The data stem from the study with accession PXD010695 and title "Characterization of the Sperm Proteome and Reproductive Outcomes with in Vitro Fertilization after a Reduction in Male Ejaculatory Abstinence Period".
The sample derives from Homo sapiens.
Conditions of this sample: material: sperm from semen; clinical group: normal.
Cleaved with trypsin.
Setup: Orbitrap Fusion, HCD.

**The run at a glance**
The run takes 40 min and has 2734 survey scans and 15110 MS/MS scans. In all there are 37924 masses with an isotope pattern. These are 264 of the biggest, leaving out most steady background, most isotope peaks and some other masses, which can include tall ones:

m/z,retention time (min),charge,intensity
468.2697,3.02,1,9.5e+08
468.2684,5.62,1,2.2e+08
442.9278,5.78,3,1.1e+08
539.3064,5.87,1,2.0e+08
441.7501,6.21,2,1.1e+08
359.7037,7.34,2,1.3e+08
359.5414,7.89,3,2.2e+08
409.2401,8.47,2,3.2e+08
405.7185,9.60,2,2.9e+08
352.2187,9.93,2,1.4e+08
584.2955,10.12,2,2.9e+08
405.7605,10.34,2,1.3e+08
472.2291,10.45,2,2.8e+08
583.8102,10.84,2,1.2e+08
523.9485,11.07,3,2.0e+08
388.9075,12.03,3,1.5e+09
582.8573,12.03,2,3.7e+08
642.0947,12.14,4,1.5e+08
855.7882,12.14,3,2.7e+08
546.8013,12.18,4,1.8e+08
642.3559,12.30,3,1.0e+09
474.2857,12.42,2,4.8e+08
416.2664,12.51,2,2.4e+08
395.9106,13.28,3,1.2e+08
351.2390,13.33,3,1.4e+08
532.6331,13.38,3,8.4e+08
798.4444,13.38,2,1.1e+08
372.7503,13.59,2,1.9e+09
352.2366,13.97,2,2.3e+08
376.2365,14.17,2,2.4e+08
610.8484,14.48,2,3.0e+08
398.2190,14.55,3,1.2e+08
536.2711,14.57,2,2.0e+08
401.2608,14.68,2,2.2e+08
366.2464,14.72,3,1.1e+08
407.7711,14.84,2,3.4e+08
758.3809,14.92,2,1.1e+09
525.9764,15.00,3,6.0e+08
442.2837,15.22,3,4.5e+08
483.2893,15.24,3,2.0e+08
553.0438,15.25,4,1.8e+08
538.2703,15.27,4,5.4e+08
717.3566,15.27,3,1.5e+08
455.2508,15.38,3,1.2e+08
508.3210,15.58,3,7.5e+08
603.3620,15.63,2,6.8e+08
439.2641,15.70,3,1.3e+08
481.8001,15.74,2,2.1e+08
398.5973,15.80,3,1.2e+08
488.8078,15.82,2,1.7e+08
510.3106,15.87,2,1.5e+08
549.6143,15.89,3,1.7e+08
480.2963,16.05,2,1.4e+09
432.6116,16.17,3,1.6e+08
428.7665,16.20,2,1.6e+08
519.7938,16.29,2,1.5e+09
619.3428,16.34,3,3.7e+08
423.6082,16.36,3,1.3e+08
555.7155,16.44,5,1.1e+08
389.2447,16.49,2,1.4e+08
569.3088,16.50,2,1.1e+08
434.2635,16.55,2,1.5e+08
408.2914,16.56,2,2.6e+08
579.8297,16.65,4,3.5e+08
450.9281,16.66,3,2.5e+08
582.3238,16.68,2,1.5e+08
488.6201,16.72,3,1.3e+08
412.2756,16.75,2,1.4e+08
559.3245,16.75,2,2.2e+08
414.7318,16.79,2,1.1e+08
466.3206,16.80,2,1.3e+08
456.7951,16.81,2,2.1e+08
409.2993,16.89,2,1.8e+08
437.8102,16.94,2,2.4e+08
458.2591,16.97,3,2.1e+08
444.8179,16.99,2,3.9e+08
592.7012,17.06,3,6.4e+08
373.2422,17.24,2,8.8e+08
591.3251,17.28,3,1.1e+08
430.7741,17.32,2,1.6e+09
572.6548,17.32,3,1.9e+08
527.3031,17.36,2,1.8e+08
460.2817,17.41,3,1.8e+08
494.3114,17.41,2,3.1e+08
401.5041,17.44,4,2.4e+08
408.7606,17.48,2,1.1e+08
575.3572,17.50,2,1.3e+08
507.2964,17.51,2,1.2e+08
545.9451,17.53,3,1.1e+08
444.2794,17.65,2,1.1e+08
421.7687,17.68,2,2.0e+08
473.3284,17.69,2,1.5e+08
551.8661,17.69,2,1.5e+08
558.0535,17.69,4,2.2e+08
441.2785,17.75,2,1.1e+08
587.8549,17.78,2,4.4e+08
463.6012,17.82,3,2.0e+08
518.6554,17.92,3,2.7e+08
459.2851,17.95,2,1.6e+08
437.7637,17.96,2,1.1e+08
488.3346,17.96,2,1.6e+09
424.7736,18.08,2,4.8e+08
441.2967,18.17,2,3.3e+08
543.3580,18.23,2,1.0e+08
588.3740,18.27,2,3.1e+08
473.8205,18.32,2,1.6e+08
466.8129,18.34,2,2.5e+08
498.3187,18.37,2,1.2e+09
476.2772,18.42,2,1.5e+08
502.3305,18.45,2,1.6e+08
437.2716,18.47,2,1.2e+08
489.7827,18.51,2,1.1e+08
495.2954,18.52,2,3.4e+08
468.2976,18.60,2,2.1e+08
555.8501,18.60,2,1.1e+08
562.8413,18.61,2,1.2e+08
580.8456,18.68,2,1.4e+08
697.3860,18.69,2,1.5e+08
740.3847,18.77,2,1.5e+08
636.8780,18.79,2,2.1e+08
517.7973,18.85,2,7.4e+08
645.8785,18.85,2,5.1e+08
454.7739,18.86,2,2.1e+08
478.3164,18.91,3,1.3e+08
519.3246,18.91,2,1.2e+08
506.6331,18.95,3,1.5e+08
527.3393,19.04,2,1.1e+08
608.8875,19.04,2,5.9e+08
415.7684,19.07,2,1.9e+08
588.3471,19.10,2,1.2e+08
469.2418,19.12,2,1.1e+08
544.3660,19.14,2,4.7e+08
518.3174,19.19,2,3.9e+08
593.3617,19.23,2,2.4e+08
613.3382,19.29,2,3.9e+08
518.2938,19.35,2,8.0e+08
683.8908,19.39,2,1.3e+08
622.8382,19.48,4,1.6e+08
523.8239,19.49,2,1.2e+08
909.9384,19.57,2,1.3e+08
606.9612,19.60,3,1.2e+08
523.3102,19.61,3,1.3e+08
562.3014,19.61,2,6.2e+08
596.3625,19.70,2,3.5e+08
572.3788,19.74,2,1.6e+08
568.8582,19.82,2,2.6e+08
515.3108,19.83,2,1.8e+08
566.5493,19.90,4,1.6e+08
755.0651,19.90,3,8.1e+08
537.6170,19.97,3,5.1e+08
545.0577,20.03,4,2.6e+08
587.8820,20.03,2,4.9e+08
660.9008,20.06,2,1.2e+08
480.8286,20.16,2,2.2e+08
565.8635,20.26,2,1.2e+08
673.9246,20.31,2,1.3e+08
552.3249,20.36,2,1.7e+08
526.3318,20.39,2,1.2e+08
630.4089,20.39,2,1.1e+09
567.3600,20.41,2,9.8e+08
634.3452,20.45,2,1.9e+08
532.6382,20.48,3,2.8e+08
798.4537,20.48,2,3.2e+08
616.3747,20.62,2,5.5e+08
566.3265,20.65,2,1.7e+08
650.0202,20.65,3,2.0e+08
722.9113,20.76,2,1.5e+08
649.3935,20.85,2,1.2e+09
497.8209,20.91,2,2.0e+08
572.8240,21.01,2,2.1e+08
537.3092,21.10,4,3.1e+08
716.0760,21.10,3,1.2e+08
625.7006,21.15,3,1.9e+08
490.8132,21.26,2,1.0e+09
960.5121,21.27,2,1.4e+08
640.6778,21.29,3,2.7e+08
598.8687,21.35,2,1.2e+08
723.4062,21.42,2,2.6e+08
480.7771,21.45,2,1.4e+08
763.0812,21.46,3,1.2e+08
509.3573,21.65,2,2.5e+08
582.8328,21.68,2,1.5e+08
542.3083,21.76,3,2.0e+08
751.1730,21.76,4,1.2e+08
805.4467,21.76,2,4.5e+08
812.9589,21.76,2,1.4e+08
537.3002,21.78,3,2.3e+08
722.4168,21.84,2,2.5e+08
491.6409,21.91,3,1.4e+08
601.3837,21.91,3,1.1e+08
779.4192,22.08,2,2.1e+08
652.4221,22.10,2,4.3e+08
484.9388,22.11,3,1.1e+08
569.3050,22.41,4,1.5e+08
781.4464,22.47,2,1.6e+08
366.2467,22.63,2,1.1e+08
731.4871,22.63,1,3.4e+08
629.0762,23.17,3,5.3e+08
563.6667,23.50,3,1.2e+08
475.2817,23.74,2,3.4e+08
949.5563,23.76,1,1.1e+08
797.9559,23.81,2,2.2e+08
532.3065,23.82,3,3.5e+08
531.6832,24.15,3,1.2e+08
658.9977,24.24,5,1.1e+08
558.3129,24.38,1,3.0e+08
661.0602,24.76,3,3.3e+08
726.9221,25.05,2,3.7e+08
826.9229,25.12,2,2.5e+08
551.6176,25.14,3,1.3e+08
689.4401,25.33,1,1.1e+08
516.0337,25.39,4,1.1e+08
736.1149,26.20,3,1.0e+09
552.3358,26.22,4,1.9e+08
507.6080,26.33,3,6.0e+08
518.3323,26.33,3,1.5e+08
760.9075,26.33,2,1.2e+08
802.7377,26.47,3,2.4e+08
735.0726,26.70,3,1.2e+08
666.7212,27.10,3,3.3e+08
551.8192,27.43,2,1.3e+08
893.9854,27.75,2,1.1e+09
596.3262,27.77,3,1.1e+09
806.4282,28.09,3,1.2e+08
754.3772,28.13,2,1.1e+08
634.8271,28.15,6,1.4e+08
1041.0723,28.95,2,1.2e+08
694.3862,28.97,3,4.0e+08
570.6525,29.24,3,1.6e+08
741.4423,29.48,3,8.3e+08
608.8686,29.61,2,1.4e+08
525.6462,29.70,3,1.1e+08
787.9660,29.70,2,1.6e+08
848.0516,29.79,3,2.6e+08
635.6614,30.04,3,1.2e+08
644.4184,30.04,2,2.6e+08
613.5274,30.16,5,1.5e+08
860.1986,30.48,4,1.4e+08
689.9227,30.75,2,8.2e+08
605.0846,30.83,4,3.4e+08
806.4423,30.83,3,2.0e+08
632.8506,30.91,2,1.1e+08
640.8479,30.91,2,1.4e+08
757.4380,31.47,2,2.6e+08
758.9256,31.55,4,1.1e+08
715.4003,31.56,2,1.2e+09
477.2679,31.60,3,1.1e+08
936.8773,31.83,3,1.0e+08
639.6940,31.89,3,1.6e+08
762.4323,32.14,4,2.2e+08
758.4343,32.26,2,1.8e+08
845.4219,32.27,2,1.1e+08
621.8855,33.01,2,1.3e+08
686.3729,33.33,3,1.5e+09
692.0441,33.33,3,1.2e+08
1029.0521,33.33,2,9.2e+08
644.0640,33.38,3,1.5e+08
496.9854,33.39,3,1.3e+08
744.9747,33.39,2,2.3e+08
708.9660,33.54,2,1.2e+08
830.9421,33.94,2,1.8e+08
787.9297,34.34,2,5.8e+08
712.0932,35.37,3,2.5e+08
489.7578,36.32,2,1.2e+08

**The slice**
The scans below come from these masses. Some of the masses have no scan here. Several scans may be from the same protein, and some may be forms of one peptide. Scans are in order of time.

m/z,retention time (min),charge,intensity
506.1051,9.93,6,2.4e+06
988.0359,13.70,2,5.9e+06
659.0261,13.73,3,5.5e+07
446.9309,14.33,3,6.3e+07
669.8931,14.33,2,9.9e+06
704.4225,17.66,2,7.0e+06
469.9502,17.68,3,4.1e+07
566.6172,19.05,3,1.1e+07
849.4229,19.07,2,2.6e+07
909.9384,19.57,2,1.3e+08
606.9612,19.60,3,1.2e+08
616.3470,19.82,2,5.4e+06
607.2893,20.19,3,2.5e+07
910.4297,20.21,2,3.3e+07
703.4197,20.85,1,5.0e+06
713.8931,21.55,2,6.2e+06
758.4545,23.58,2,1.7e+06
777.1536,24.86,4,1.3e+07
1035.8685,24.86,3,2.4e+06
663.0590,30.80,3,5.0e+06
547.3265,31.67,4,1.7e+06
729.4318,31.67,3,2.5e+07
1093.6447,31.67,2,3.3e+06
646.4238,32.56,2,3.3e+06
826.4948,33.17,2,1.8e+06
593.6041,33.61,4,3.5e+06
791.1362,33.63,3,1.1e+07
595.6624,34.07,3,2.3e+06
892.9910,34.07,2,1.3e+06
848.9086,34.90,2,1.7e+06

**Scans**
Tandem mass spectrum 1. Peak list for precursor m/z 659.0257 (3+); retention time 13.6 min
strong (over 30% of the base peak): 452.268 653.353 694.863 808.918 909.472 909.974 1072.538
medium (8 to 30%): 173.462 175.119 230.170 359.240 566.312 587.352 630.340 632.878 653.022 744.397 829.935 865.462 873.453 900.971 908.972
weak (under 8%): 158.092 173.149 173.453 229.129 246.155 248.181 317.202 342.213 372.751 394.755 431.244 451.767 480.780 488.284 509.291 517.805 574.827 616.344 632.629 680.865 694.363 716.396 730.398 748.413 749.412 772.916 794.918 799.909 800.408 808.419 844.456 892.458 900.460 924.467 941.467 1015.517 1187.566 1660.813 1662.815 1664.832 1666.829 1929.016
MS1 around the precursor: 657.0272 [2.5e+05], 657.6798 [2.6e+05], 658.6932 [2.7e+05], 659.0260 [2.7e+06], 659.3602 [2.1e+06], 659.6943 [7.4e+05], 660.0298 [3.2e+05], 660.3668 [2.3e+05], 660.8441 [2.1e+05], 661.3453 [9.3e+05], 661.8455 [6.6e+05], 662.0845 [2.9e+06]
Matches:
- [+229.1629]-SNK[+229.1629]DGGNQEVEIAR: firm
Protein: cAMP-dependent protein kinase type II-alpha regulatory subunit (PRKAR2A, P13861)
Identified fragments:
mz,ion
158.092,y1-NH3
175.119,y1
229.129,y2-NH3
230.170,intact tag
246.155,y2
317.202,b1
342.213,y3-NH3
359.240,y3
394.755,b3^2
431.244,b2
452.268,b4^2
480.780,b5^2
488.284,y4
509.291,b6^2
566.312,b7^2
587.352,y5
630.340,b8^2
653.022,parent-H2O^3
653.353,parent-NH3^3
694.863,b9^2
716.396,y6
744.397,b10^2
772.916,y12^2
799.909,b11-H2O^2
800.408,b11-NH3^2
808.918,b11^2
829.935,y13^2
844.456,y7
865.462,b12^2
892.458,b13-NH3^2
900.971,b13^2
941.467,y8-NH3
1015.517,y9
1072.538,y10
1187.566,y11

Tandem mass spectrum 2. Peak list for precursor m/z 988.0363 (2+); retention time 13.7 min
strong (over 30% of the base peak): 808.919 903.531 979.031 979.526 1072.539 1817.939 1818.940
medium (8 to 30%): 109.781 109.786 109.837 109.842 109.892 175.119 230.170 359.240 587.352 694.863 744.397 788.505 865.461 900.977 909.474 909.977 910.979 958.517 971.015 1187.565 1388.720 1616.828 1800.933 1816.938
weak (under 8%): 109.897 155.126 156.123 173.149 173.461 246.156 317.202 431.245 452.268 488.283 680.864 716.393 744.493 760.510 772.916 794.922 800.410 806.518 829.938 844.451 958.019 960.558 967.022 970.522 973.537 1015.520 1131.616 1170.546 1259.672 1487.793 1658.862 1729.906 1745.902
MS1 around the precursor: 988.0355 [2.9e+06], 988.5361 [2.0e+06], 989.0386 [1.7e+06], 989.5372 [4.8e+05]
The same neutral mass as scan 1, at another charge and at about the same time. Shared peaks include that scan's y5, y6, y7, y9, y10, y11, y12^2 and y13^2.
Matches:
- [+229.1629]-SNK[+229.1629]DGGNQEVEIAR: firm
Protein: cAMP-dependent protein kinase type II-alpha regulatory subunit (PRKAR2A, P13861)
Identified fragments:
mz,ion
175.119,y1
230.170,intact tag
246.156,y2
317.202,b1
359.240,y3
431.245,b2
488.283,y4
587.352,y5
694.863,b9^2
716.393,y6
744.397,b10^2
760.510,a3
772.916,y12^2
788.505,b3
800.410,b11-NH3^2
808.919,b11^2
829.938,y13^2
844.451,y7
865.461,b12^2
900.977,b13^2
903.531,b4
960.558,b5
979.031,parent-H2O^2
979.526,parent-NH3^2
1015.520,y9
1072.539,y10
1131.616,b7
1170.546,y11-NH3
1187.565,y11
1259.672,b8
1388.720,b9
1487.793,b10
1616.828,b11
1658.862,y13
1729.906,b12

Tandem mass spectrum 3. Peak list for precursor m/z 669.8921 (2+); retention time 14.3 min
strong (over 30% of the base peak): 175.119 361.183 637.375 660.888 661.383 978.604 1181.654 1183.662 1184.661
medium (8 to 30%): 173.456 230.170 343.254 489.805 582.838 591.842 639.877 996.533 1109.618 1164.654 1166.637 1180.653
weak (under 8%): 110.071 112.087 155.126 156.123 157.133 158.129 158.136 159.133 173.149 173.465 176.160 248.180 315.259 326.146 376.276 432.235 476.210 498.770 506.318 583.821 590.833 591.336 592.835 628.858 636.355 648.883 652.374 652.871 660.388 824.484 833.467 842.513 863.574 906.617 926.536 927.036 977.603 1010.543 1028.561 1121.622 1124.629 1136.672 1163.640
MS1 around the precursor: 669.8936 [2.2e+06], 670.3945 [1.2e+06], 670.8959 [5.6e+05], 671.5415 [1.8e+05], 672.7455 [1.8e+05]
Matches:
- [+229.1629]-IYK[+229.1629]DGER: good
- [+229.1629]-LYK[+229.1629]DGER: speculative
Protein: cAMP-dependent protein kinase type II-alpha regulatory subunit (PRKAR2A, P13861) (or a close relative)
Identified fragments, assuming the first:
mz,ion
112.087,imm(R-NH3)
175.119,y1
230.170,intact tag
315.259,a1
343.254,b1
361.183,y3
476.210,y4
489.805,b4^2
498.770,y6^2
506.318,b2
582.838,b6^2
636.355,internal-YK[+229.1629]D
660.888,parent-H2O^2
661.383,parent-NH3^2
833.467,y5
863.574,b3
978.604,b4
996.533,y6

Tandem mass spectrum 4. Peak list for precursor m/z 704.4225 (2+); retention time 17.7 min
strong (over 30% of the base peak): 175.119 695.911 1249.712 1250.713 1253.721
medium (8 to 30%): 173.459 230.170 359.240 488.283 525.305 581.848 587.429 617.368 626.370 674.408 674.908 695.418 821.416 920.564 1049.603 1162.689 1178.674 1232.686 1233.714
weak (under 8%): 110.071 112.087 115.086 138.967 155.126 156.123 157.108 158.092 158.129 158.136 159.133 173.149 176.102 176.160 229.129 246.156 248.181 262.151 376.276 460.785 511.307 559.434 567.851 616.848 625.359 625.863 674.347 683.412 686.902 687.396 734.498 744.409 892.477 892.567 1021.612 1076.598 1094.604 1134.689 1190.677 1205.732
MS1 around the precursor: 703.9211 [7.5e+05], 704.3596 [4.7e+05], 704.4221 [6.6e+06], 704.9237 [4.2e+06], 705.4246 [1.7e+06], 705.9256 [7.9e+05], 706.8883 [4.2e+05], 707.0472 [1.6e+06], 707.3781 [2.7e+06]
Matches:
- [+229.1629]-K[+229.1629]FGEEIAR: firm
Protein: Programmed cell death 6-interacting protein (PDCD6IP, Q8WUM4)
Identified fragments:
mz,ion
112.087,imm(R-NH3)
157.108,y1-H2O
158.092,y1-NH3
175.119,y1
229.129,y2-NH3
230.170,intact tag
246.156,y2
359.240,y3
460.785,b4^2
488.283,y4
525.305,b5^2
559.434,a1
581.848,b6^2
587.429,b1
617.368,b7^2
674.347,y6
695.418,parent-H2O^2
695.911,parent-NH3^2
734.498,b2
821.416,y7
892.567,a4
920.564,b4
1021.612,a5
1049.603,b5
1134.689,a6
1162.689,b6

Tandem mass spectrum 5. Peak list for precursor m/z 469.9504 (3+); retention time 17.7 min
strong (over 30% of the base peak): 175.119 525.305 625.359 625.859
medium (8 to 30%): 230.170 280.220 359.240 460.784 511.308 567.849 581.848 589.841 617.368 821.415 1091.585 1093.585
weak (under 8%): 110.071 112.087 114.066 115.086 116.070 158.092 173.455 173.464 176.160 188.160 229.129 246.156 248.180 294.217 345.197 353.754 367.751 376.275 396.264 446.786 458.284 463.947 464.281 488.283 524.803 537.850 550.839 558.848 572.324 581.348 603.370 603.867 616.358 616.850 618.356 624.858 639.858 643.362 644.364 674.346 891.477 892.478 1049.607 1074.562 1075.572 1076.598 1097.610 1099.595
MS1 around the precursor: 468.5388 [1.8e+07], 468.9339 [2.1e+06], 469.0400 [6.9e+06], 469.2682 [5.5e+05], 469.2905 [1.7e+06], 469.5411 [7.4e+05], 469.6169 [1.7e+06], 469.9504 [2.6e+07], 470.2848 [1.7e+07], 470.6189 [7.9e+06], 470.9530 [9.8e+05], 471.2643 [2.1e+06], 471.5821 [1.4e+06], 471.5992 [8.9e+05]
The same neutral mass as scan 4, at another charge and at about the same time. Recurring here: that scan's b6^2, b7^2, y1, y2, y3, y4, y6 and y7.
Matches:
- [+229.1629]-K[+229.1629]FGEEIAR: firm
Protein: Programmed cell death 6-interacting protein (PDCD6IP, Q8WUM4)
Identified fragments:
mz,ion
112.087,imm(R-NH3)
158.092,y1-NH3
175.119,y1
229.129,y2-NH3
230.170,intact tag
246.156,y2
294.217,b1^2
359.240,y3
367.751,b2^2
396.264,b3^2
460.784,b4^2
463.947,parent-H2O^3
464.281,parent-H2O^3 iso1
488.283,y4
525.305,b5^2
581.848,b6^2
617.368,b7^2
674.346,y6
821.415,y7
1049.607,b5

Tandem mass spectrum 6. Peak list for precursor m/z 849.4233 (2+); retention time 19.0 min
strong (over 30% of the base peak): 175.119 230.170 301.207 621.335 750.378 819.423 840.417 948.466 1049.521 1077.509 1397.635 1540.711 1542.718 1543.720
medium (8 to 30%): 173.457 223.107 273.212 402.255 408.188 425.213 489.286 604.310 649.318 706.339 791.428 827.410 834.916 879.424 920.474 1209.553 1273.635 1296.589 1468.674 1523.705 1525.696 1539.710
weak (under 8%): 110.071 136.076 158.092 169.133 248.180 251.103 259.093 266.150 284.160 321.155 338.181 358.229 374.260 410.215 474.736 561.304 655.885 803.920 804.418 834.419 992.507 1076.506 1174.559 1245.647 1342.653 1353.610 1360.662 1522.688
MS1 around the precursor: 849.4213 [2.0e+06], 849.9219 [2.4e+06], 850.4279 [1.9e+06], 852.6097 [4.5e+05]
Matches:
- [+229.1629]-ATSC[+57.0215]GLEEPVSYR: firm
Protein: Sperm acrosome membrane-associated protein 4 (SPACA4, Q8TDM5)
Identified fragments:
mz,ion
136.076,imm(Y)
158.092,y1-NH3
175.119,y1
223.107,internal-SY-CO
230.170,intact tag
251.103,internal-SY
259.093,internal-EE
266.150,internal-PVS-H2O
273.212,a1
284.160,internal-PVS
301.207,b1
321.155,y2-NH3
338.181,y2
374.260,a2
402.255,b2
408.188,y3-NH3
425.213,y3
489.286,b3
604.310,y5-NH3
621.335,y5
649.318,b4
706.339,b5
750.378,y6
791.428,a6
819.423,b6
840.417,parent-H2O^2
879.424,y7
920.474,a7
948.466,b7
992.507,y8
1049.521,y9
1077.509,b8
1174.559,b9
1209.553,y10
1273.635,b10
1296.589,y11
1342.653,b11-H2O
1360.662,b11
1397.635,y12

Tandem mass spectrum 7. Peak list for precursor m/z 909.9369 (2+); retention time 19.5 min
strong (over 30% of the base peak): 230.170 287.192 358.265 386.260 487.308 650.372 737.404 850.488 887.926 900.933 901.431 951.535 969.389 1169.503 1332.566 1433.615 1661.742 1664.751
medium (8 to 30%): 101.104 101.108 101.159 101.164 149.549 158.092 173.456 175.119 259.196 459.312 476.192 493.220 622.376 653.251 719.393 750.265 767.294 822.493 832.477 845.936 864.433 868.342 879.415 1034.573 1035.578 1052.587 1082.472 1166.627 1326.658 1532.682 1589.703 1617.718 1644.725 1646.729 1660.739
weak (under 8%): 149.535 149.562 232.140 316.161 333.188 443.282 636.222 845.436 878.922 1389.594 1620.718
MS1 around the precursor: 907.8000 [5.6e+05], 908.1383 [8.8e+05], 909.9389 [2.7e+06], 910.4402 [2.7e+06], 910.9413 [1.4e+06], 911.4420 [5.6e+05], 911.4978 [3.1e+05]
Matches:
- [+229.1629]-GVTYSLTTNC[+57.0215]C[+57.0215]TGR: firm
Protein: Sperm acrosome membrane-associated protein 4 (SPACA4, Q8TDM5)
Identified fragments:
mz,ion
158.092,y1-NH3
175.119,y1
230.170,intact tag
232.140,y2
259.196,a1
287.192,b1
316.161,y3-NH3
333.188,y3
358.265,a2
386.260,b2
459.312,a3
476.192,y4-NH3
487.308,b3
493.220,y4
622.376,a4
636.222,y5-NH3
650.372,b4
653.251,y5
719.393,b5-H2O
737.404,b5
750.265,y6-NH3
767.294,y6
822.493,a6
832.477,b6-H2O
850.488,b6
868.342,y7
900.933,parent-H2O^2
901.431,parent-NH3^2
951.535,b7
969.389,y8
1034.573,b8-H2O
1052.587,b8
1082.472,y9
1166.627,b9
1169.503,y10
1326.658,b10
1332.566,y11
1433.615,y12
1532.682,y13

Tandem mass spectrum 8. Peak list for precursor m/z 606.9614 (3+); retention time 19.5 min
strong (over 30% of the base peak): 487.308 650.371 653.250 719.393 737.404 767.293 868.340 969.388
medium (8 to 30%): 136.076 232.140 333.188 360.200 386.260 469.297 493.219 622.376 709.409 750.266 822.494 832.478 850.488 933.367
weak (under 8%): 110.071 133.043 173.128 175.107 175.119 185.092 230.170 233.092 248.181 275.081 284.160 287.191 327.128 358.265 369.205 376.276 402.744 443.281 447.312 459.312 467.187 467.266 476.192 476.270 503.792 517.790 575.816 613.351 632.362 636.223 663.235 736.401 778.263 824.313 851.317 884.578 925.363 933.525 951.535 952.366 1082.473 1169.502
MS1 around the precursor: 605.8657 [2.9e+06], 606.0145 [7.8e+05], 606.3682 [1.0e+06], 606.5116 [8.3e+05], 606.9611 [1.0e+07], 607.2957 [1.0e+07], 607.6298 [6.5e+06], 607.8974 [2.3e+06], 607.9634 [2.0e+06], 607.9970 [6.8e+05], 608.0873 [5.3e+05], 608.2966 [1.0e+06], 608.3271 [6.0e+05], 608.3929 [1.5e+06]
Same neutral mass as scan 7, at another charge and at about the same time. Recurring here: that scan's y3, y4, y5, y6, y7, y8, y9 and y10.
Matches:
- [+229.1629]-GVTYSLTTNC[+57.0215]C[+57.0215]TGR: firm
Protein: Sperm acrosome membrane-associated protein 4 (SPACA4, Q8TDM5)
Identified fragments:
mz,ion
133.043,imm(C(cam))
136.076,imm(Y)
175.119,y1
230.170,intact tag
232.140,y2
275.081,internal-NC[+57.0215]
287.191,b1
327.128,y5^2
333.188,y3
358.265,a2
386.260,b2
459.312,a3
469.297,b3-H2O
476.192,y4-NH3
487.308,b3
493.219,y4
622.376,a4
632.362,b4-H2O
636.223,y5-NH3
650.371,b4
653.250,y5
709.409,a5
719.393,b5-H2O
737.404,b5
750.266,y6-NH3
767.293,y6
822.494,a6
832.478,b6-H2O
850.488,b6
851.317,y7-NH3
868.340,y7
933.525,b7-H2O
951.535,b7
952.366,y8-NH3
969.388,y8
1082.473,y9
1169.502,y10

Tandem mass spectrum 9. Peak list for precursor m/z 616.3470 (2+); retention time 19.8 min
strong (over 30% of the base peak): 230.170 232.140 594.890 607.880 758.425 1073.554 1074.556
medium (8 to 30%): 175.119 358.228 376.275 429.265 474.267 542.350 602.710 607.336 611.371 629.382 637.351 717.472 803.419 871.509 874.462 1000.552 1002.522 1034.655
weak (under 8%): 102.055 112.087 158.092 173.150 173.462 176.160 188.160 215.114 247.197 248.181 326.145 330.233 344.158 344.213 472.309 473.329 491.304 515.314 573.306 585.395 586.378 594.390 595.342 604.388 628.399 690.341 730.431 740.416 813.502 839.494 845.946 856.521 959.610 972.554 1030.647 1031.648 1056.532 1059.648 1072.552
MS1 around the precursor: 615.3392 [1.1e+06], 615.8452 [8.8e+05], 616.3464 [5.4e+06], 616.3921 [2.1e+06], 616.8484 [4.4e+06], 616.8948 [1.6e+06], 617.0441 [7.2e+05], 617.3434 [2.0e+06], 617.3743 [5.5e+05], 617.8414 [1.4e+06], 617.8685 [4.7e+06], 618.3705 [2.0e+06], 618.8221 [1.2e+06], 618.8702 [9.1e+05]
Matches:
- [+229.1629]-QALSEIEGR: firm
Protein: Syntaxin-3 (STX3, Q13277)
Identified fragments:
mz,ion
102.055,imm(E)
112.087,imm(R-NH3)
158.092,y1-NH3
175.119,y1
215.114,y2-NH3
230.170,intact tag
232.140,y2
330.233,a1
344.158,y3-NH3
358.228,b1
429.265,b2
474.267,y4
542.350,b3
607.336,parent-H2O^2
611.371,b4-H2O
629.382,b4
690.341,y6
730.431,a5
740.416,b5-H2O
758.425,b5
803.419,y7
871.509,b6
874.462,y8
972.554,a7
1000.552,b7

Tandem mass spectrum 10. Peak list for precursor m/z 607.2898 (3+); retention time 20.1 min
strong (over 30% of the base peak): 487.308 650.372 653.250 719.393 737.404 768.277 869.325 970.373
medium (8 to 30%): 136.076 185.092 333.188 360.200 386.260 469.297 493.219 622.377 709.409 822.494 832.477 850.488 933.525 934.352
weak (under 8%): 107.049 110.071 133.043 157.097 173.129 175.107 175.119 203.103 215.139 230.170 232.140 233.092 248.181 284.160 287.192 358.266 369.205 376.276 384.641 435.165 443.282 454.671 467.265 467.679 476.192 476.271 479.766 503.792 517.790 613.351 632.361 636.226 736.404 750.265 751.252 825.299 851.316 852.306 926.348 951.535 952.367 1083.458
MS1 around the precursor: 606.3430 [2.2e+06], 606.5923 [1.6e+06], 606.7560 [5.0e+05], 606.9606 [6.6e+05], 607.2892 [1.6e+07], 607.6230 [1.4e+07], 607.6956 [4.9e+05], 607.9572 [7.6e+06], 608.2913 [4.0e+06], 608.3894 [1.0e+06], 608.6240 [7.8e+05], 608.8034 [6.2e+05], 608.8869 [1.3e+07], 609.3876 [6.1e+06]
Against scan 8, the neutral mass is about 0.99 Da heavier. Recurring here: that scan's b5, b6, b7, y1, y2, y3, y4 and y5. Shifted by that mass: scan 8's y6 to 768.277, y7 to 869.325, y8 to 970.373, y9 to 1083.458.
Matches:
- [+229.1629]-GVTYSLTTN[+0.9840]C[+57.0215]C[+57.0215]TGR: firm
Protein: Sperm acrosome membrane-associated protein 4 (SPACA4, Q8TDM5)
Identified fragments:
mz,ion
133.043,imm(C(cam))
136.076,imm(Y)
175.107,internal-TT-CO
175.119,y1
185.092,internal-TT-H2O
203.103,internal-TT
215.139,internal-LT
230.170,intact tag
232.140,y2
287.192,b1
333.188,y3
358.266,a2
384.641,y6^2
386.260,b2
435.165,y7^2
469.297,b3-H2O
476.192,y4-NH3
487.308,b3
493.219,y4
622.377,a4
632.361,b4-H2O
636.226,y5-NH3
650.372,b4
653.250,y5
709.409,a5
719.393,b5-H2O
737.404,b5
750.265,y6-H2O
751.252,y6-NH3
768.277,y6
822.494,a6
832.477,b6-H2O
850.488,b6
851.316,y7-H2O
869.325,y7
933.525,b7-H2O
951.535,b7
952.367,y8-H2O
970.373,y8
1083.458,y9

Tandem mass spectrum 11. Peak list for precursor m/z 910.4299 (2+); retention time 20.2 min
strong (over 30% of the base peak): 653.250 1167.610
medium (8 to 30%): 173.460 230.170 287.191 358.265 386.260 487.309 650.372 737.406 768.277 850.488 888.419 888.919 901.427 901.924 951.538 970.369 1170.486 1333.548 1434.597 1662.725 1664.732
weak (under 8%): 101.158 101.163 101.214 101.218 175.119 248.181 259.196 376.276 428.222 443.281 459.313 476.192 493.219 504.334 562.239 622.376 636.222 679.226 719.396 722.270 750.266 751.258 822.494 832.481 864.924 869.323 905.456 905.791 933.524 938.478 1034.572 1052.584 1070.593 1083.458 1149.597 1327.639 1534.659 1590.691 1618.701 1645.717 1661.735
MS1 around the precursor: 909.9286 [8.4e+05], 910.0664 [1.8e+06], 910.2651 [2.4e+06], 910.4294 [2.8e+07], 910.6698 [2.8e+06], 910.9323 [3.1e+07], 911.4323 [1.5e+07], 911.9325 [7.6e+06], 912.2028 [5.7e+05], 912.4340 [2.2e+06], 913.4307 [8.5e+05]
Same neutral mass as scan 10, in a different charge state and at about the same time. Recurring here: that scan's b7, y1, y4, y5, y6, y7, y8 and y9.
Matches:
- [+229.1629]-GVTYSLTTN[+0.9840]C[+57.0215]C[+57.0215]TGR: firm
Protein: Sperm acrosome membrane-associated protein 4 (SPACA4, Q8TDM5)
Identified fragments:
mz,ion
175.119,y1
230.170,intact tag
259.196,a1
287.191,b1
358.265,a2
386.260,b2
459.313,a3
476.192,y4-NH3
487.309,b3
493.219,y4
622.376,a4
636.222,y5-NH3
650.372,b4
653.250,y5
719.396,b5-H2O
737.406,b5
750.266,y6-H2O
768.277,y6
822.494,a6
832.481,b6-H2O
850.488,b6
869.323,y7
901.427,parent-H2O^2
901.924,parent-NH3^2
933.524,b7-H2O
951.538,b7
970.369,y8
1034.572,b8-H2O
1052.584,b8
1083.458,y9
1149.597,b9-H2O
1167.610,b9
1170.486,y10
1327.639,b10
1333.548,y11
1434.597,y12

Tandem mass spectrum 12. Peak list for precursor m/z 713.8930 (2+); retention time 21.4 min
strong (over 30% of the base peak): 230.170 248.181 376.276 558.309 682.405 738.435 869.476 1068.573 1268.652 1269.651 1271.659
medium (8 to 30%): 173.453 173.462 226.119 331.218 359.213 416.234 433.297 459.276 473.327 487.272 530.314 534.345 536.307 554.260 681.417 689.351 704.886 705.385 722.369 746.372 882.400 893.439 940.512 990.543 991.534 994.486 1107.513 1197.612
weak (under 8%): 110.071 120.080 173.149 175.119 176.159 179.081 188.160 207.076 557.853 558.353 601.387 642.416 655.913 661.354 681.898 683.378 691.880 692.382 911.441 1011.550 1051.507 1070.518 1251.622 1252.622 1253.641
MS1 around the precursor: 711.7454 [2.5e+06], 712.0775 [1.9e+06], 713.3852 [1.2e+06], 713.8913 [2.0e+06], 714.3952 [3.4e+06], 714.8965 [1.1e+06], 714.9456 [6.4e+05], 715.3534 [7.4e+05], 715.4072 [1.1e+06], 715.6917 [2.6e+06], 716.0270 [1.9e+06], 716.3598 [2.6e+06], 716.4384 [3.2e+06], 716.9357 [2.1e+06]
Matches:
- [+229.1629]-EGAAMGFTGK[+229.1629]: firm
Protein: Citramalyl-CoA lyase, mitochondrial (CLYBL, Q8N0X4)
Identified fragments:
mz,ion
120.080,imm(F)
230.170,intact tag
331.218,a1
359.213,b1
376.276,y1
416.234,b2
433.297,y2
459.276,a3
487.272,b3
530.314,a4
534.345,y3
558.309,b4
661.354,a5
681.417,y4
689.351,b5
704.886,parent-H2O^2
705.385,parent-NH3^2
738.435,y5
746.372,b6
869.476,y6
893.439,b7
940.512,y7
994.486,b8
1011.550,y8
1051.507,b9
1068.573,y9

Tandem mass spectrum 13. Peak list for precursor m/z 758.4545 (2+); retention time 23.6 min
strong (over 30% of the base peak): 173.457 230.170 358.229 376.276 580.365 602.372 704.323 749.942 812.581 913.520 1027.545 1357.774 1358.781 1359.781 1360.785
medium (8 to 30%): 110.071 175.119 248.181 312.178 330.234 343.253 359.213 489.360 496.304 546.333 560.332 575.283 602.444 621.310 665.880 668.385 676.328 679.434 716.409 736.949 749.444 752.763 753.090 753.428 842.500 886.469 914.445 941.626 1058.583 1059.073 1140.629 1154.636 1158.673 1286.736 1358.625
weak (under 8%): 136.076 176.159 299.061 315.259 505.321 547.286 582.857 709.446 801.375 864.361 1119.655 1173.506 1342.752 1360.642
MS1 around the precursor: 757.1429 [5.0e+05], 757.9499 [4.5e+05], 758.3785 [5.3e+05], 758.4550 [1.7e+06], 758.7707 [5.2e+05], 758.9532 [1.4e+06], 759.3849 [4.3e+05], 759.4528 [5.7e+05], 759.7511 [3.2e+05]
Matches:
- [+229.1629]-QGC[+57.0215]EPILIK[+229.1629]: firm
Protein: Secreted frizzled-related protein 3 (FRZB, Q92765)
Identified fragments:
mz,ion
230.170,intact tag
330.234,a1
358.229,b1
376.276,y1
489.360,y2
547.286,a3
575.283,b3
602.444,y3
676.328,a4
704.323,b4
749.444,parent-H2O^2
749.942,parent-NH3^2
801.375,b5
812.581,y5
941.626,y6
1027.545,b7
1140.629,b8
1158.673,y8

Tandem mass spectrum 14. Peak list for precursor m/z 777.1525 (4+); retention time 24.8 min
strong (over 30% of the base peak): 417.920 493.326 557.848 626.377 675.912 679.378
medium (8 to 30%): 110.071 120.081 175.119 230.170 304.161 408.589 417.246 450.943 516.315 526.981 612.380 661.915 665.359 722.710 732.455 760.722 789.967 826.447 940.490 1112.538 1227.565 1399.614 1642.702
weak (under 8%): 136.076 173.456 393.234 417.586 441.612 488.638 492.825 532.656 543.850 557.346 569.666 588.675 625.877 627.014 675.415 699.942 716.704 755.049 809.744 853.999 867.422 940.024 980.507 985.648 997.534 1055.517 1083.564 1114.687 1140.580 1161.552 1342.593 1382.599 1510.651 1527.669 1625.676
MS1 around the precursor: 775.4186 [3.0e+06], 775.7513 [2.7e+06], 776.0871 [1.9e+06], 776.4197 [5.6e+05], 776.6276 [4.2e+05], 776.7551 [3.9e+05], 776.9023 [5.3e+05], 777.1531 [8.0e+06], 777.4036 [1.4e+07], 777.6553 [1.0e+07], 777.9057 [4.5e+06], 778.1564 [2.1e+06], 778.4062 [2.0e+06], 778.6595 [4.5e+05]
Matches:
- [+229.1629]-IVK[+229.1629]ADEHVIDQGDDGDNFYVIER: firm
Protein: cAMP-dependent protein kinase type II-alpha regulatory subunit (PRKAR2A, P13861)
Identified fragments:
mz,ion
110.071,imm(H)
120.081,imm(F)
136.076,imm(Y)
175.119,y1
230.170,intact tag
304.161,y2
417.246,y3
417.920,b7^3
450.943,b8^3
488.638,b9^3
493.326,b5^2
516.315,y4
526.981,b10^3
557.848,b6^2
569.666,b11^3
588.675,b12^3
626.377,b7^2
627.014,b13^3
665.359,b14^3
675.912,b8^2
679.378,y5
722.710,b16^3
732.455,b9^2
760.722,b17^3
789.967,b10^2
809.744,b18^3
826.447,y6
853.999,b11^2
940.024,b13^2
940.490,y7
985.648,b5
997.534,b14^2
1055.517,y8
1083.564,b16^2
1112.538,y9
1114.687,b6
1140.580,b17^2
1227.565,y10
1342.593,y11
1382.599,y12-NH3
1399.614,y12
1510.651,y13-NH3
1527.669,y13
1625.676,y14-NH3
1642.702,y14

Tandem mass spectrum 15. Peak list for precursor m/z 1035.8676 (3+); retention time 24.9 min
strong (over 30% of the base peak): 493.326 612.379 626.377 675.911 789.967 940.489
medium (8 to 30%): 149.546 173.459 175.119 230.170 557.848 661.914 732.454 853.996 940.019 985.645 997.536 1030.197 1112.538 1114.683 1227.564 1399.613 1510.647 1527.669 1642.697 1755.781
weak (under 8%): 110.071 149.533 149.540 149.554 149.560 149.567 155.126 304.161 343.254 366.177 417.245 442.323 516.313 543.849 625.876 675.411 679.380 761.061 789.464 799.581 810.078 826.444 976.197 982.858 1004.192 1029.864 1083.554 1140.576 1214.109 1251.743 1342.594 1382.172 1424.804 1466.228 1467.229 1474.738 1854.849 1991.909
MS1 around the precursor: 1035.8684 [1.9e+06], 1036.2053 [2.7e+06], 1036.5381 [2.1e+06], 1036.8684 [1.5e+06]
The same neutral mass as scan 14, at another charge and at about the same time. The peaks in common include that scan's y6, y7, y9, y10, y11, y12, y13 and y14.
Matches:
- [+229.1629]-IVK[+229.1629]ADEHVIDQGDDGDNFYVIER: firm
Protein: cAMP-dependent protein kinase type II-alpha regulatory subunit (PRKAR2A, P13861)
Identified fragments:
mz,ion
110.071,imm(H)
175.119,y1
230.170,intact tag
304.161,y2
343.254,b1
366.177,internal-EHV
417.245,y3
442.323,b2
493.326,b5^2
516.313,y4
557.848,b6^2
626.377,b7^2
675.911,b8^2
679.380,y5
732.454,b9^2
789.967,b10^2
799.581,b3
826.444,y6
853.996,b11^2
940.019,b13^2
940.489,y7
985.645,b5
997.536,b14^2
1029.864,parent-H2O^3
1030.197,parent-NH3^3
1083.554,b16^2
1112.538,y9
1114.683,b6
1140.576,b17^2
1214.109,b18^2
1227.564,y10
1251.743,b7
1342.594,y11
1382.172,y22^2
1399.613,y12
1510.647,y13-NH3
1527.669,y13
1642.697,y14
1755.781,y15
1854.849,y16
1991.909,y17

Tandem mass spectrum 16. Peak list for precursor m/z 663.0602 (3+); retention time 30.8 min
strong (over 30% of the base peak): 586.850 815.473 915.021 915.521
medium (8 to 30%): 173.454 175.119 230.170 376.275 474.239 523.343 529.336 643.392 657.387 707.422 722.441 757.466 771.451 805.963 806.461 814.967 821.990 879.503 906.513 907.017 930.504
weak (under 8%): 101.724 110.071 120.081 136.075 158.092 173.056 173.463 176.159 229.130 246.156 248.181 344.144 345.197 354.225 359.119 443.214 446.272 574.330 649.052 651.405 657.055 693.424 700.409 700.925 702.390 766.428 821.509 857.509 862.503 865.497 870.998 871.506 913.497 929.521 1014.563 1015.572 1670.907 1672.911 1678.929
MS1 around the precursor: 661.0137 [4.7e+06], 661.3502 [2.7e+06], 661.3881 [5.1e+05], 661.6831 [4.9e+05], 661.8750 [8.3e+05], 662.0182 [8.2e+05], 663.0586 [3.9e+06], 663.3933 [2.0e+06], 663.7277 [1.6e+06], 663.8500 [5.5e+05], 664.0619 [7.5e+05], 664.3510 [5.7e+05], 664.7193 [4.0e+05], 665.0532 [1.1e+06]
Matches:
- [+229.1629]-DELLK[+229.1629]DLQQSIAR: firm
Protein: Programmed cell death 6-interacting protein (PDCD6IP, Q8WUM4)
Identified fragments:
mz,ion
158.092,y1-NH3
175.119,y1
229.130,y2-NH3
230.170,intact tag
246.156,y2
345.197,b1
446.272,y4
474.239,b2
529.336,b5^2
574.330,y5
586.850,b6^2
643.392,b7^2
657.055,parent-H2O^3
657.387,parent-NH3^3
700.409,b4
700.925,y10^2
702.390,y6
707.422,b8^2
757.466,y11^2
771.451,b9^2
805.963,b10-H2O^2
806.461,b10-NH3^2
814.967,b10^2
815.473,y7
821.990,y12^2
862.503,b11-H2O^2
871.506,b11^2
930.504,y8

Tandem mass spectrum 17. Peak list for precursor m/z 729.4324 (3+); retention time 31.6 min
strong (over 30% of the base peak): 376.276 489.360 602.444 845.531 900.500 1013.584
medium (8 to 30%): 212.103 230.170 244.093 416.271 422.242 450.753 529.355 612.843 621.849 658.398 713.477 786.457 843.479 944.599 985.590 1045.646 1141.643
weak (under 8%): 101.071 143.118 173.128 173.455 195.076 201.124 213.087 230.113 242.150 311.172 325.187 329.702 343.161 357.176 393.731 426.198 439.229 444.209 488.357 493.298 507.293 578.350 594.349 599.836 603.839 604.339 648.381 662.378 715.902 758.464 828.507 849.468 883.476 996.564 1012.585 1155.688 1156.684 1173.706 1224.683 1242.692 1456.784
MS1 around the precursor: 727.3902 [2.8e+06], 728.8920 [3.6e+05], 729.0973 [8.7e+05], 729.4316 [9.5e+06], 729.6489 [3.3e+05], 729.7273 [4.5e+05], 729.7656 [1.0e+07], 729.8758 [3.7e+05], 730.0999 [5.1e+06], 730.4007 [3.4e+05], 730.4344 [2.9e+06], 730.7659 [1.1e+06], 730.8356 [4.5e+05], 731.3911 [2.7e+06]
Matches:
- [+229.1629]-SVIEQGGIQTVDQLIK[+229.1629]: firm
Protein: Programmed cell death 6-interacting protein (PDCD6IP, Q8WUM4)
Identified fragments:
mz,ion
101.071,imm(Q)
173.128,internal-TV-CO
201.124,internal-TV
212.103,internal-QT-H2O
230.113,internal-QT
230.170,intact tag
242.150,internal-IQ
244.093,internal-DQ
343.161,internal-VDQ
357.176,internal-DQL
376.276,y1
416.271,b2
444.209,internal-QTVD
489.360,y2
529.355,b3
578.350,y8-H2O^2
602.444,y3
658.398,b4
713.477,y4-NH3
758.464,a5
786.457,b5
828.507,y5-NH3
843.479,b6
845.531,y5
883.476,b7-NH3
900.500,b7
944.599,y6
985.590,a8
996.564,b8-NH3
1013.584,b8
1045.646,y7
1141.643,b9
1155.688,y8-H2O
1156.684,y8-NH3
1173.706,y8
1224.683,b10-H2O
1242.692,b10
1456.784,b12

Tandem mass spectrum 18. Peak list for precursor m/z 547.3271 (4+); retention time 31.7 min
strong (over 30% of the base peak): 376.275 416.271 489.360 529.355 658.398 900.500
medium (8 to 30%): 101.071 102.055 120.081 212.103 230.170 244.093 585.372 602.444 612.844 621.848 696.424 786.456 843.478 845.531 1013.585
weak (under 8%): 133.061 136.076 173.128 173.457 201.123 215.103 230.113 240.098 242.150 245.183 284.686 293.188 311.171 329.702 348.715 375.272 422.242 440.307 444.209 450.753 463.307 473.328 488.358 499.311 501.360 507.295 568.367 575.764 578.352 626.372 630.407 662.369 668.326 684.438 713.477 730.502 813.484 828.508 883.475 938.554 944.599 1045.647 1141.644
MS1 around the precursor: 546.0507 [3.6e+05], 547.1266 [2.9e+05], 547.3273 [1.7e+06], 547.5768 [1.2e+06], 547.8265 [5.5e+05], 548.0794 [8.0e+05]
The same neutral mass as scan 17, at another charge and at about the same time. Shared peaks include scan 17's b8, b9, y1, y2, y3, y5, y6 and y7.
Matches:
- [+229.1629]-SVIEQGGIQTVDQLIK[+229.1629]: firm
Protein: Programmed cell death 6-interacting protein (PDCD6IP, Q8WUM4)
Identified fragments:
mz,ion
101.071,imm(Q)
102.055,imm(E)
173.128,internal-TV-CO
201.123,internal-TV
212.103,internal-QT-H2O
215.103,internal-VD
230.113,internal-QT
230.170,intact tag
242.150,internal-IQ
244.093,internal-DQ
245.183,y2^2
376.275,y1
416.271,b2
444.209,internal-QTVD
489.360,y2
501.360,a3
529.355,b3
578.352,y8-H2O^2
602.444,y3
630.407,a4
658.398,b4
713.477,y4-NH3
730.502,y4
786.456,b5
828.508,y5-NH3
843.478,b6
845.531,y5
883.475,b7-NH3
900.500,b7
944.599,y6
1013.585,b8
1045.647,y7
1141.644,b9

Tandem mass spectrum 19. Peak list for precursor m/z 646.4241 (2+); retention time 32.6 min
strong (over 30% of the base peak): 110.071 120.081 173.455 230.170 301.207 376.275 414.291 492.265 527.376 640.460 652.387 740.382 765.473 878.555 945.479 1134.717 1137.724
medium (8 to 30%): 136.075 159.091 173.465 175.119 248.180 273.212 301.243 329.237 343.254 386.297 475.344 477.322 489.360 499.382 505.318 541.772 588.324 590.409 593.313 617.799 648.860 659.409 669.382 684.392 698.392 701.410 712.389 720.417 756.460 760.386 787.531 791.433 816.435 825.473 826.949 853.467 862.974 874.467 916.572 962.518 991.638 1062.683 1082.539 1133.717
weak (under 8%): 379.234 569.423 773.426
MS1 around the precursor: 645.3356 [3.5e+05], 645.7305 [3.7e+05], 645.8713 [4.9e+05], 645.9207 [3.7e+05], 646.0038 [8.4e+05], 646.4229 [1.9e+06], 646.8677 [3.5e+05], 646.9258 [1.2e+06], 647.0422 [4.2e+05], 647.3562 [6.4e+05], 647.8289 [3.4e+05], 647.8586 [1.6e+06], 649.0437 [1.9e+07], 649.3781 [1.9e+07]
Matches:
- [+229.1629]-ALLIFEK[+229.1629]: firm
Protein: Cilia- and flagella-associated protein 54 (CFAP54, Q96N23)
Identified fragments:
mz,ion
120.081,imm(F)
230.170,intact tag
273.212,a1
301.207,b1
376.275,y1
386.297,a2
414.291,b2
499.382,a3
505.318,y2
527.376,b3
640.460,b4
652.387,y3
765.473,y4
787.531,b5
878.555,y5
916.572,b6
991.638,y6

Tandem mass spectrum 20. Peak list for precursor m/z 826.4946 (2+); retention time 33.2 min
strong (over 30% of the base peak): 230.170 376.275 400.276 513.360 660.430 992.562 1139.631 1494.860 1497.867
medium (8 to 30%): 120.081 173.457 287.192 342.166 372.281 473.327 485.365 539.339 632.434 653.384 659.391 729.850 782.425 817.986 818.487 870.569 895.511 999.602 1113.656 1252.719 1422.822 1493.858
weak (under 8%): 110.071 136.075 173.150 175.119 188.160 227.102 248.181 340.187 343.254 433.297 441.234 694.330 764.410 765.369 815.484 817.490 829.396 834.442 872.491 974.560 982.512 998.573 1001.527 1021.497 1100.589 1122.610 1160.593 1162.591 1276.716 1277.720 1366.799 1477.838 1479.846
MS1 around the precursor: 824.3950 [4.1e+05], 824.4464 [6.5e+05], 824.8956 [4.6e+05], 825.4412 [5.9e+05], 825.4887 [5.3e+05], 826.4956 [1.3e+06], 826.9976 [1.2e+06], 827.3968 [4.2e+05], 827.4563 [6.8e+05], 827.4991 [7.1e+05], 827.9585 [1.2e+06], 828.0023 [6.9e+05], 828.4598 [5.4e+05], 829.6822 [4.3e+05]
Matches:
- [+229.1629]-GLIFPLENYK[+229.1629]: firm
Protein: Cilia- and flagella-associated protein 54 (CFAP54, Q96N23)
Identified fragments:
mz,ion
120.081,imm(F)
136.075,imm(Y)
230.170,intact tag
287.192,b1
340.187,internal-PLE
372.281,a2
376.275,y1
400.276,b2
485.365,a3
513.360,b3
539.339,y2
632.434,a4
653.384,y3
660.430,b4
764.410,y4-H2O
782.425,y4
817.490,parent-H2O^2
817.986,parent-NH3^2
818.487,parent-NH3^2 iso1
870.569,b6
895.511,y5
974.560,y6-H2O
992.562,y6
999.602,b7
1113.656,b8
1122.610,y7-NH3
1139.631,y7
1252.719,y8
1276.716,b9
1277.720,b9 iso1

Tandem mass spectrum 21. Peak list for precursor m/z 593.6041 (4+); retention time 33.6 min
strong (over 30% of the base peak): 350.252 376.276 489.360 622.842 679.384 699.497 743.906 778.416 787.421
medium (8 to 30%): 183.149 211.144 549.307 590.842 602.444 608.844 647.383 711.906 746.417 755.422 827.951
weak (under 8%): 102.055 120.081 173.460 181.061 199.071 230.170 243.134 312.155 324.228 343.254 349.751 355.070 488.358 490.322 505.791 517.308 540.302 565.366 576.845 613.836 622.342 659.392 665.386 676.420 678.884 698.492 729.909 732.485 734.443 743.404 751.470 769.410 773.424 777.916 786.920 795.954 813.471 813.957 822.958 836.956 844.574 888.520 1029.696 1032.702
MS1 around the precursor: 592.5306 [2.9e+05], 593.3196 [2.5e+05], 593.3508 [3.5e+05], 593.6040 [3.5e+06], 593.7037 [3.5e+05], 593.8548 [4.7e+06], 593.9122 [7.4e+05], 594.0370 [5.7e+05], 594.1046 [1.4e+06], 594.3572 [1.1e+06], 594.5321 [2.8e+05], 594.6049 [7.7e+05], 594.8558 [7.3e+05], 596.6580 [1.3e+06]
Matches:
- [+229.1629]-K[+229.1629]M[+15.9949]FESFIESVPLLK[+229.1629]: firm
Protein: cAMP-dependent protein kinase type II-alpha regulatory subunit (PRKAR2A, P13861)
Identified fragments:
mz,ion
102.055,imm(E)
120.081,imm(F)
183.149,internal-PL-CO
211.144,internal-PL
230.170,intact tag
243.134,internal-IE
324.228,internal-PLL
350.252,y4^2
376.276,y1
489.360,y2
505.791,b4^2
540.302,b5-H2O^2
549.307,b5^2
602.444,y3
613.836,b6-H2O^2
622.842,b6^2
679.384,b7^2
699.497,y4
743.906,b8^2
778.416,b9-H2O^2
787.421,b9^2
827.951,b10-H2O^2
836.956,b10^2

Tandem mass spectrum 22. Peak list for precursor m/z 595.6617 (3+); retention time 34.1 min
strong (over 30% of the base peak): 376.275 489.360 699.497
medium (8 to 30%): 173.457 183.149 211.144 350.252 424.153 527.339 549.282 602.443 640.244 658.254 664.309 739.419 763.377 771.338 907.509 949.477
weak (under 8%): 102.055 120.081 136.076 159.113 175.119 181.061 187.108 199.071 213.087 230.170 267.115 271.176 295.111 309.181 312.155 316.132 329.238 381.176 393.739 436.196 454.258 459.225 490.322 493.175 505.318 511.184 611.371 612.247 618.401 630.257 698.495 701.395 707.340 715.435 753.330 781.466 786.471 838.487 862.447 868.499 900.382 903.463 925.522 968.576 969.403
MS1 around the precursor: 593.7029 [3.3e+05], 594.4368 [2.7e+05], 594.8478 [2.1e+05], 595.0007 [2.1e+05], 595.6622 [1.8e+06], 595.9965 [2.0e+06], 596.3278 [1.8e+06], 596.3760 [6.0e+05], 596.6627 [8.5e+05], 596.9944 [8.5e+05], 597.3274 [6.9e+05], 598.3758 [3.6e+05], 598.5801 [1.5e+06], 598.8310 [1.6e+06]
Against scan 21, the neutral mass is about 586.42 Da lighter. The peaks in common include scan 21's y1, y2, y3, y4 and y4^2.
Matches:
- M[+15.9949]FESFIESVPLLK[+229.1629]: firm
Protein: cAMP-dependent protein kinase type II-alpha regulatory subunit (PRKAR2A, P13861)
Identified fragments:
mz,ion
102.055,imm(E)
120.081,imm(F)
159.113,internal-SV-CO
183.149,internal-PL-CO
187.108,internal-SV
211.144,internal-PL
230.170,intact tag
267.115,a2
295.111,b2
350.252,y4^2
376.275,y1
424.153,b3
489.360,y2
493.175,b4-H2O
511.184,b4
602.443,y3
630.257,a5
640.244,b5-H2O
658.254,b5
699.497,y4
707.340,b6-CH4SO
753.330,b6-H2O
771.338,b6
900.382,b7
969.403,b8-H2O

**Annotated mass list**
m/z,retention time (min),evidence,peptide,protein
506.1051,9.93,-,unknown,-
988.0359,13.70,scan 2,[+229.1629]-SNK[+229.1629]DGGNQEVEIAR,PRKAR2A
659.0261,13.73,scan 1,[+229.1629]-SNK[+229.1629]DGGNQEVEIAR,PRKAR2A
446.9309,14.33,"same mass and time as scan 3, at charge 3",[+229.1629]-IYK[+229.1629]DGER,PRKAR2A (or a close relative)
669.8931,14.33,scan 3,[+229.1629]-IYK[+229.1629]DGER,PRKAR2A (or a close relative)
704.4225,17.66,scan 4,[+229.1629]-K[+229.1629]FGEEIAR,PDCD6IP
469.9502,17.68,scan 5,[+229.1629]-K[+229.1629]FGEEIAR,PDCD6IP
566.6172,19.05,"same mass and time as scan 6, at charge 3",[+229.1629]-ATSC[+57.0215]GLEEPVSYR,SPACA4
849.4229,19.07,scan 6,[+229.1629]-ATSC[+57.0215]GLEEPVSYR,SPACA4
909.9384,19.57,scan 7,[+229.1629]-GVTYSLTTNC[+57.0215]C[+57.0215]TGR,SPACA4
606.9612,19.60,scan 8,[+229.1629]-GVTYSLTTNC[+57.0215]C[+57.0215]TGR,SPACA4
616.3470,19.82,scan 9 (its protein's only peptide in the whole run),[+229.1629]-QALSEIEGR,STX3 (rests on one peptide)
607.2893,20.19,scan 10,[+229.1629]-GVTYSLTTN[+0.9840]C[+57.0215]C[+57.0215]TGR,SPACA4
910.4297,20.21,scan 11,[+229.1629]-GVTYSLTTN[+0.9840]C[+57.0215]C[+57.0215]TGR,SPACA4
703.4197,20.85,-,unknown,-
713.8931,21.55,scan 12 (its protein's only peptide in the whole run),[+229.1629]-EGAAMGFTGK[+229.1629],CLYBL (rests on one peptide)
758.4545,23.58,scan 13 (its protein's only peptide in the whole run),[+229.1629]-QGC[+57.0215]EPILIK[+229.1629],FRZB (rests on one peptide)
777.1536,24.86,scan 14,[+229.1629]-IVK[+229.1629]ADEHVIDQGDDGDNFYVIER,PRKAR2A
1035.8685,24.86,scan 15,[+229.1629]-IVK[+229.1629]ADEHVIDQGDDGDNFYVIER,PRKAR2A
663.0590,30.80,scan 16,[+229.1629]-DELLK[+229.1629]DLQQSIAR,PDCD6IP
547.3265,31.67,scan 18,[+229.1629]-SVIEQGGIQTVDQLIK[+229.1629],PDCD6IP
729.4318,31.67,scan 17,[+229.1629]-SVIEQGGIQTVDQLIK[+229.1629],PDCD6IP
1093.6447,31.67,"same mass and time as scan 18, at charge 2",[+229.1629]-SVIEQGGIQTVDQLIK[+229.1629],PDCD6IP
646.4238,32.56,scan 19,[+229.1629]-ALLIFEK[+229.1629],CFAP54
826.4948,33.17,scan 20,[+229.1629]-GLIFPLENYK[+229.1629],CFAP54
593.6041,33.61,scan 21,[+229.1629]-K[+229.1629]M[+15.9949]FESFIESVPLLK[+229.1629],PRKAR2A
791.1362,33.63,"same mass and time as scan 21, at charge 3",[+229.1629]-K[+229.1629]M[+15.9949]FESFIESVPLLK[+229.1629],PRKAR2A
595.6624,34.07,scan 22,M[+15.9949]FESFIESVPLLK[+229.1629],PRKAR2A
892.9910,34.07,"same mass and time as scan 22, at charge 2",M[+15.9949]FESFIESVPLLK[+229.1629],PRKAR2A
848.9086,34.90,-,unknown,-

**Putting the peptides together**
- Scans 1, 2, 3, 14, 15, 21 and 22: 5 peptides of cAMP-dependent protein kinase type II-alpha regulatory subunit (PRKAR2A, P13861). These scans cover residues 159-181, 250-263, 281-287 and 316-329 of its 404 residues. 1 of the peptides could also come from a close relative.
- Scans 4, 5, 16, 17 and 18: 3 peptides of Programmed cell death 6-interacting protein (PDCD6IP, Q8WUM4). These scans cover residues 269-276, 423-438 and 703-715 of its 868 residues.
- Scans 6, 7, 8, 10 and 11: 2 peptides of Sperm acrosome membrane-associated protein 4 (SPACA4, Q8TDM5). These scans cover residues 68-94 of its 124 residues.
- Scans 19 and 20: 2 peptides of Cilia- and flagella-associated protein 54 (CFAP54, Q96N23). These scans cover residues 544-553 and 855-861 of its 3096 residues.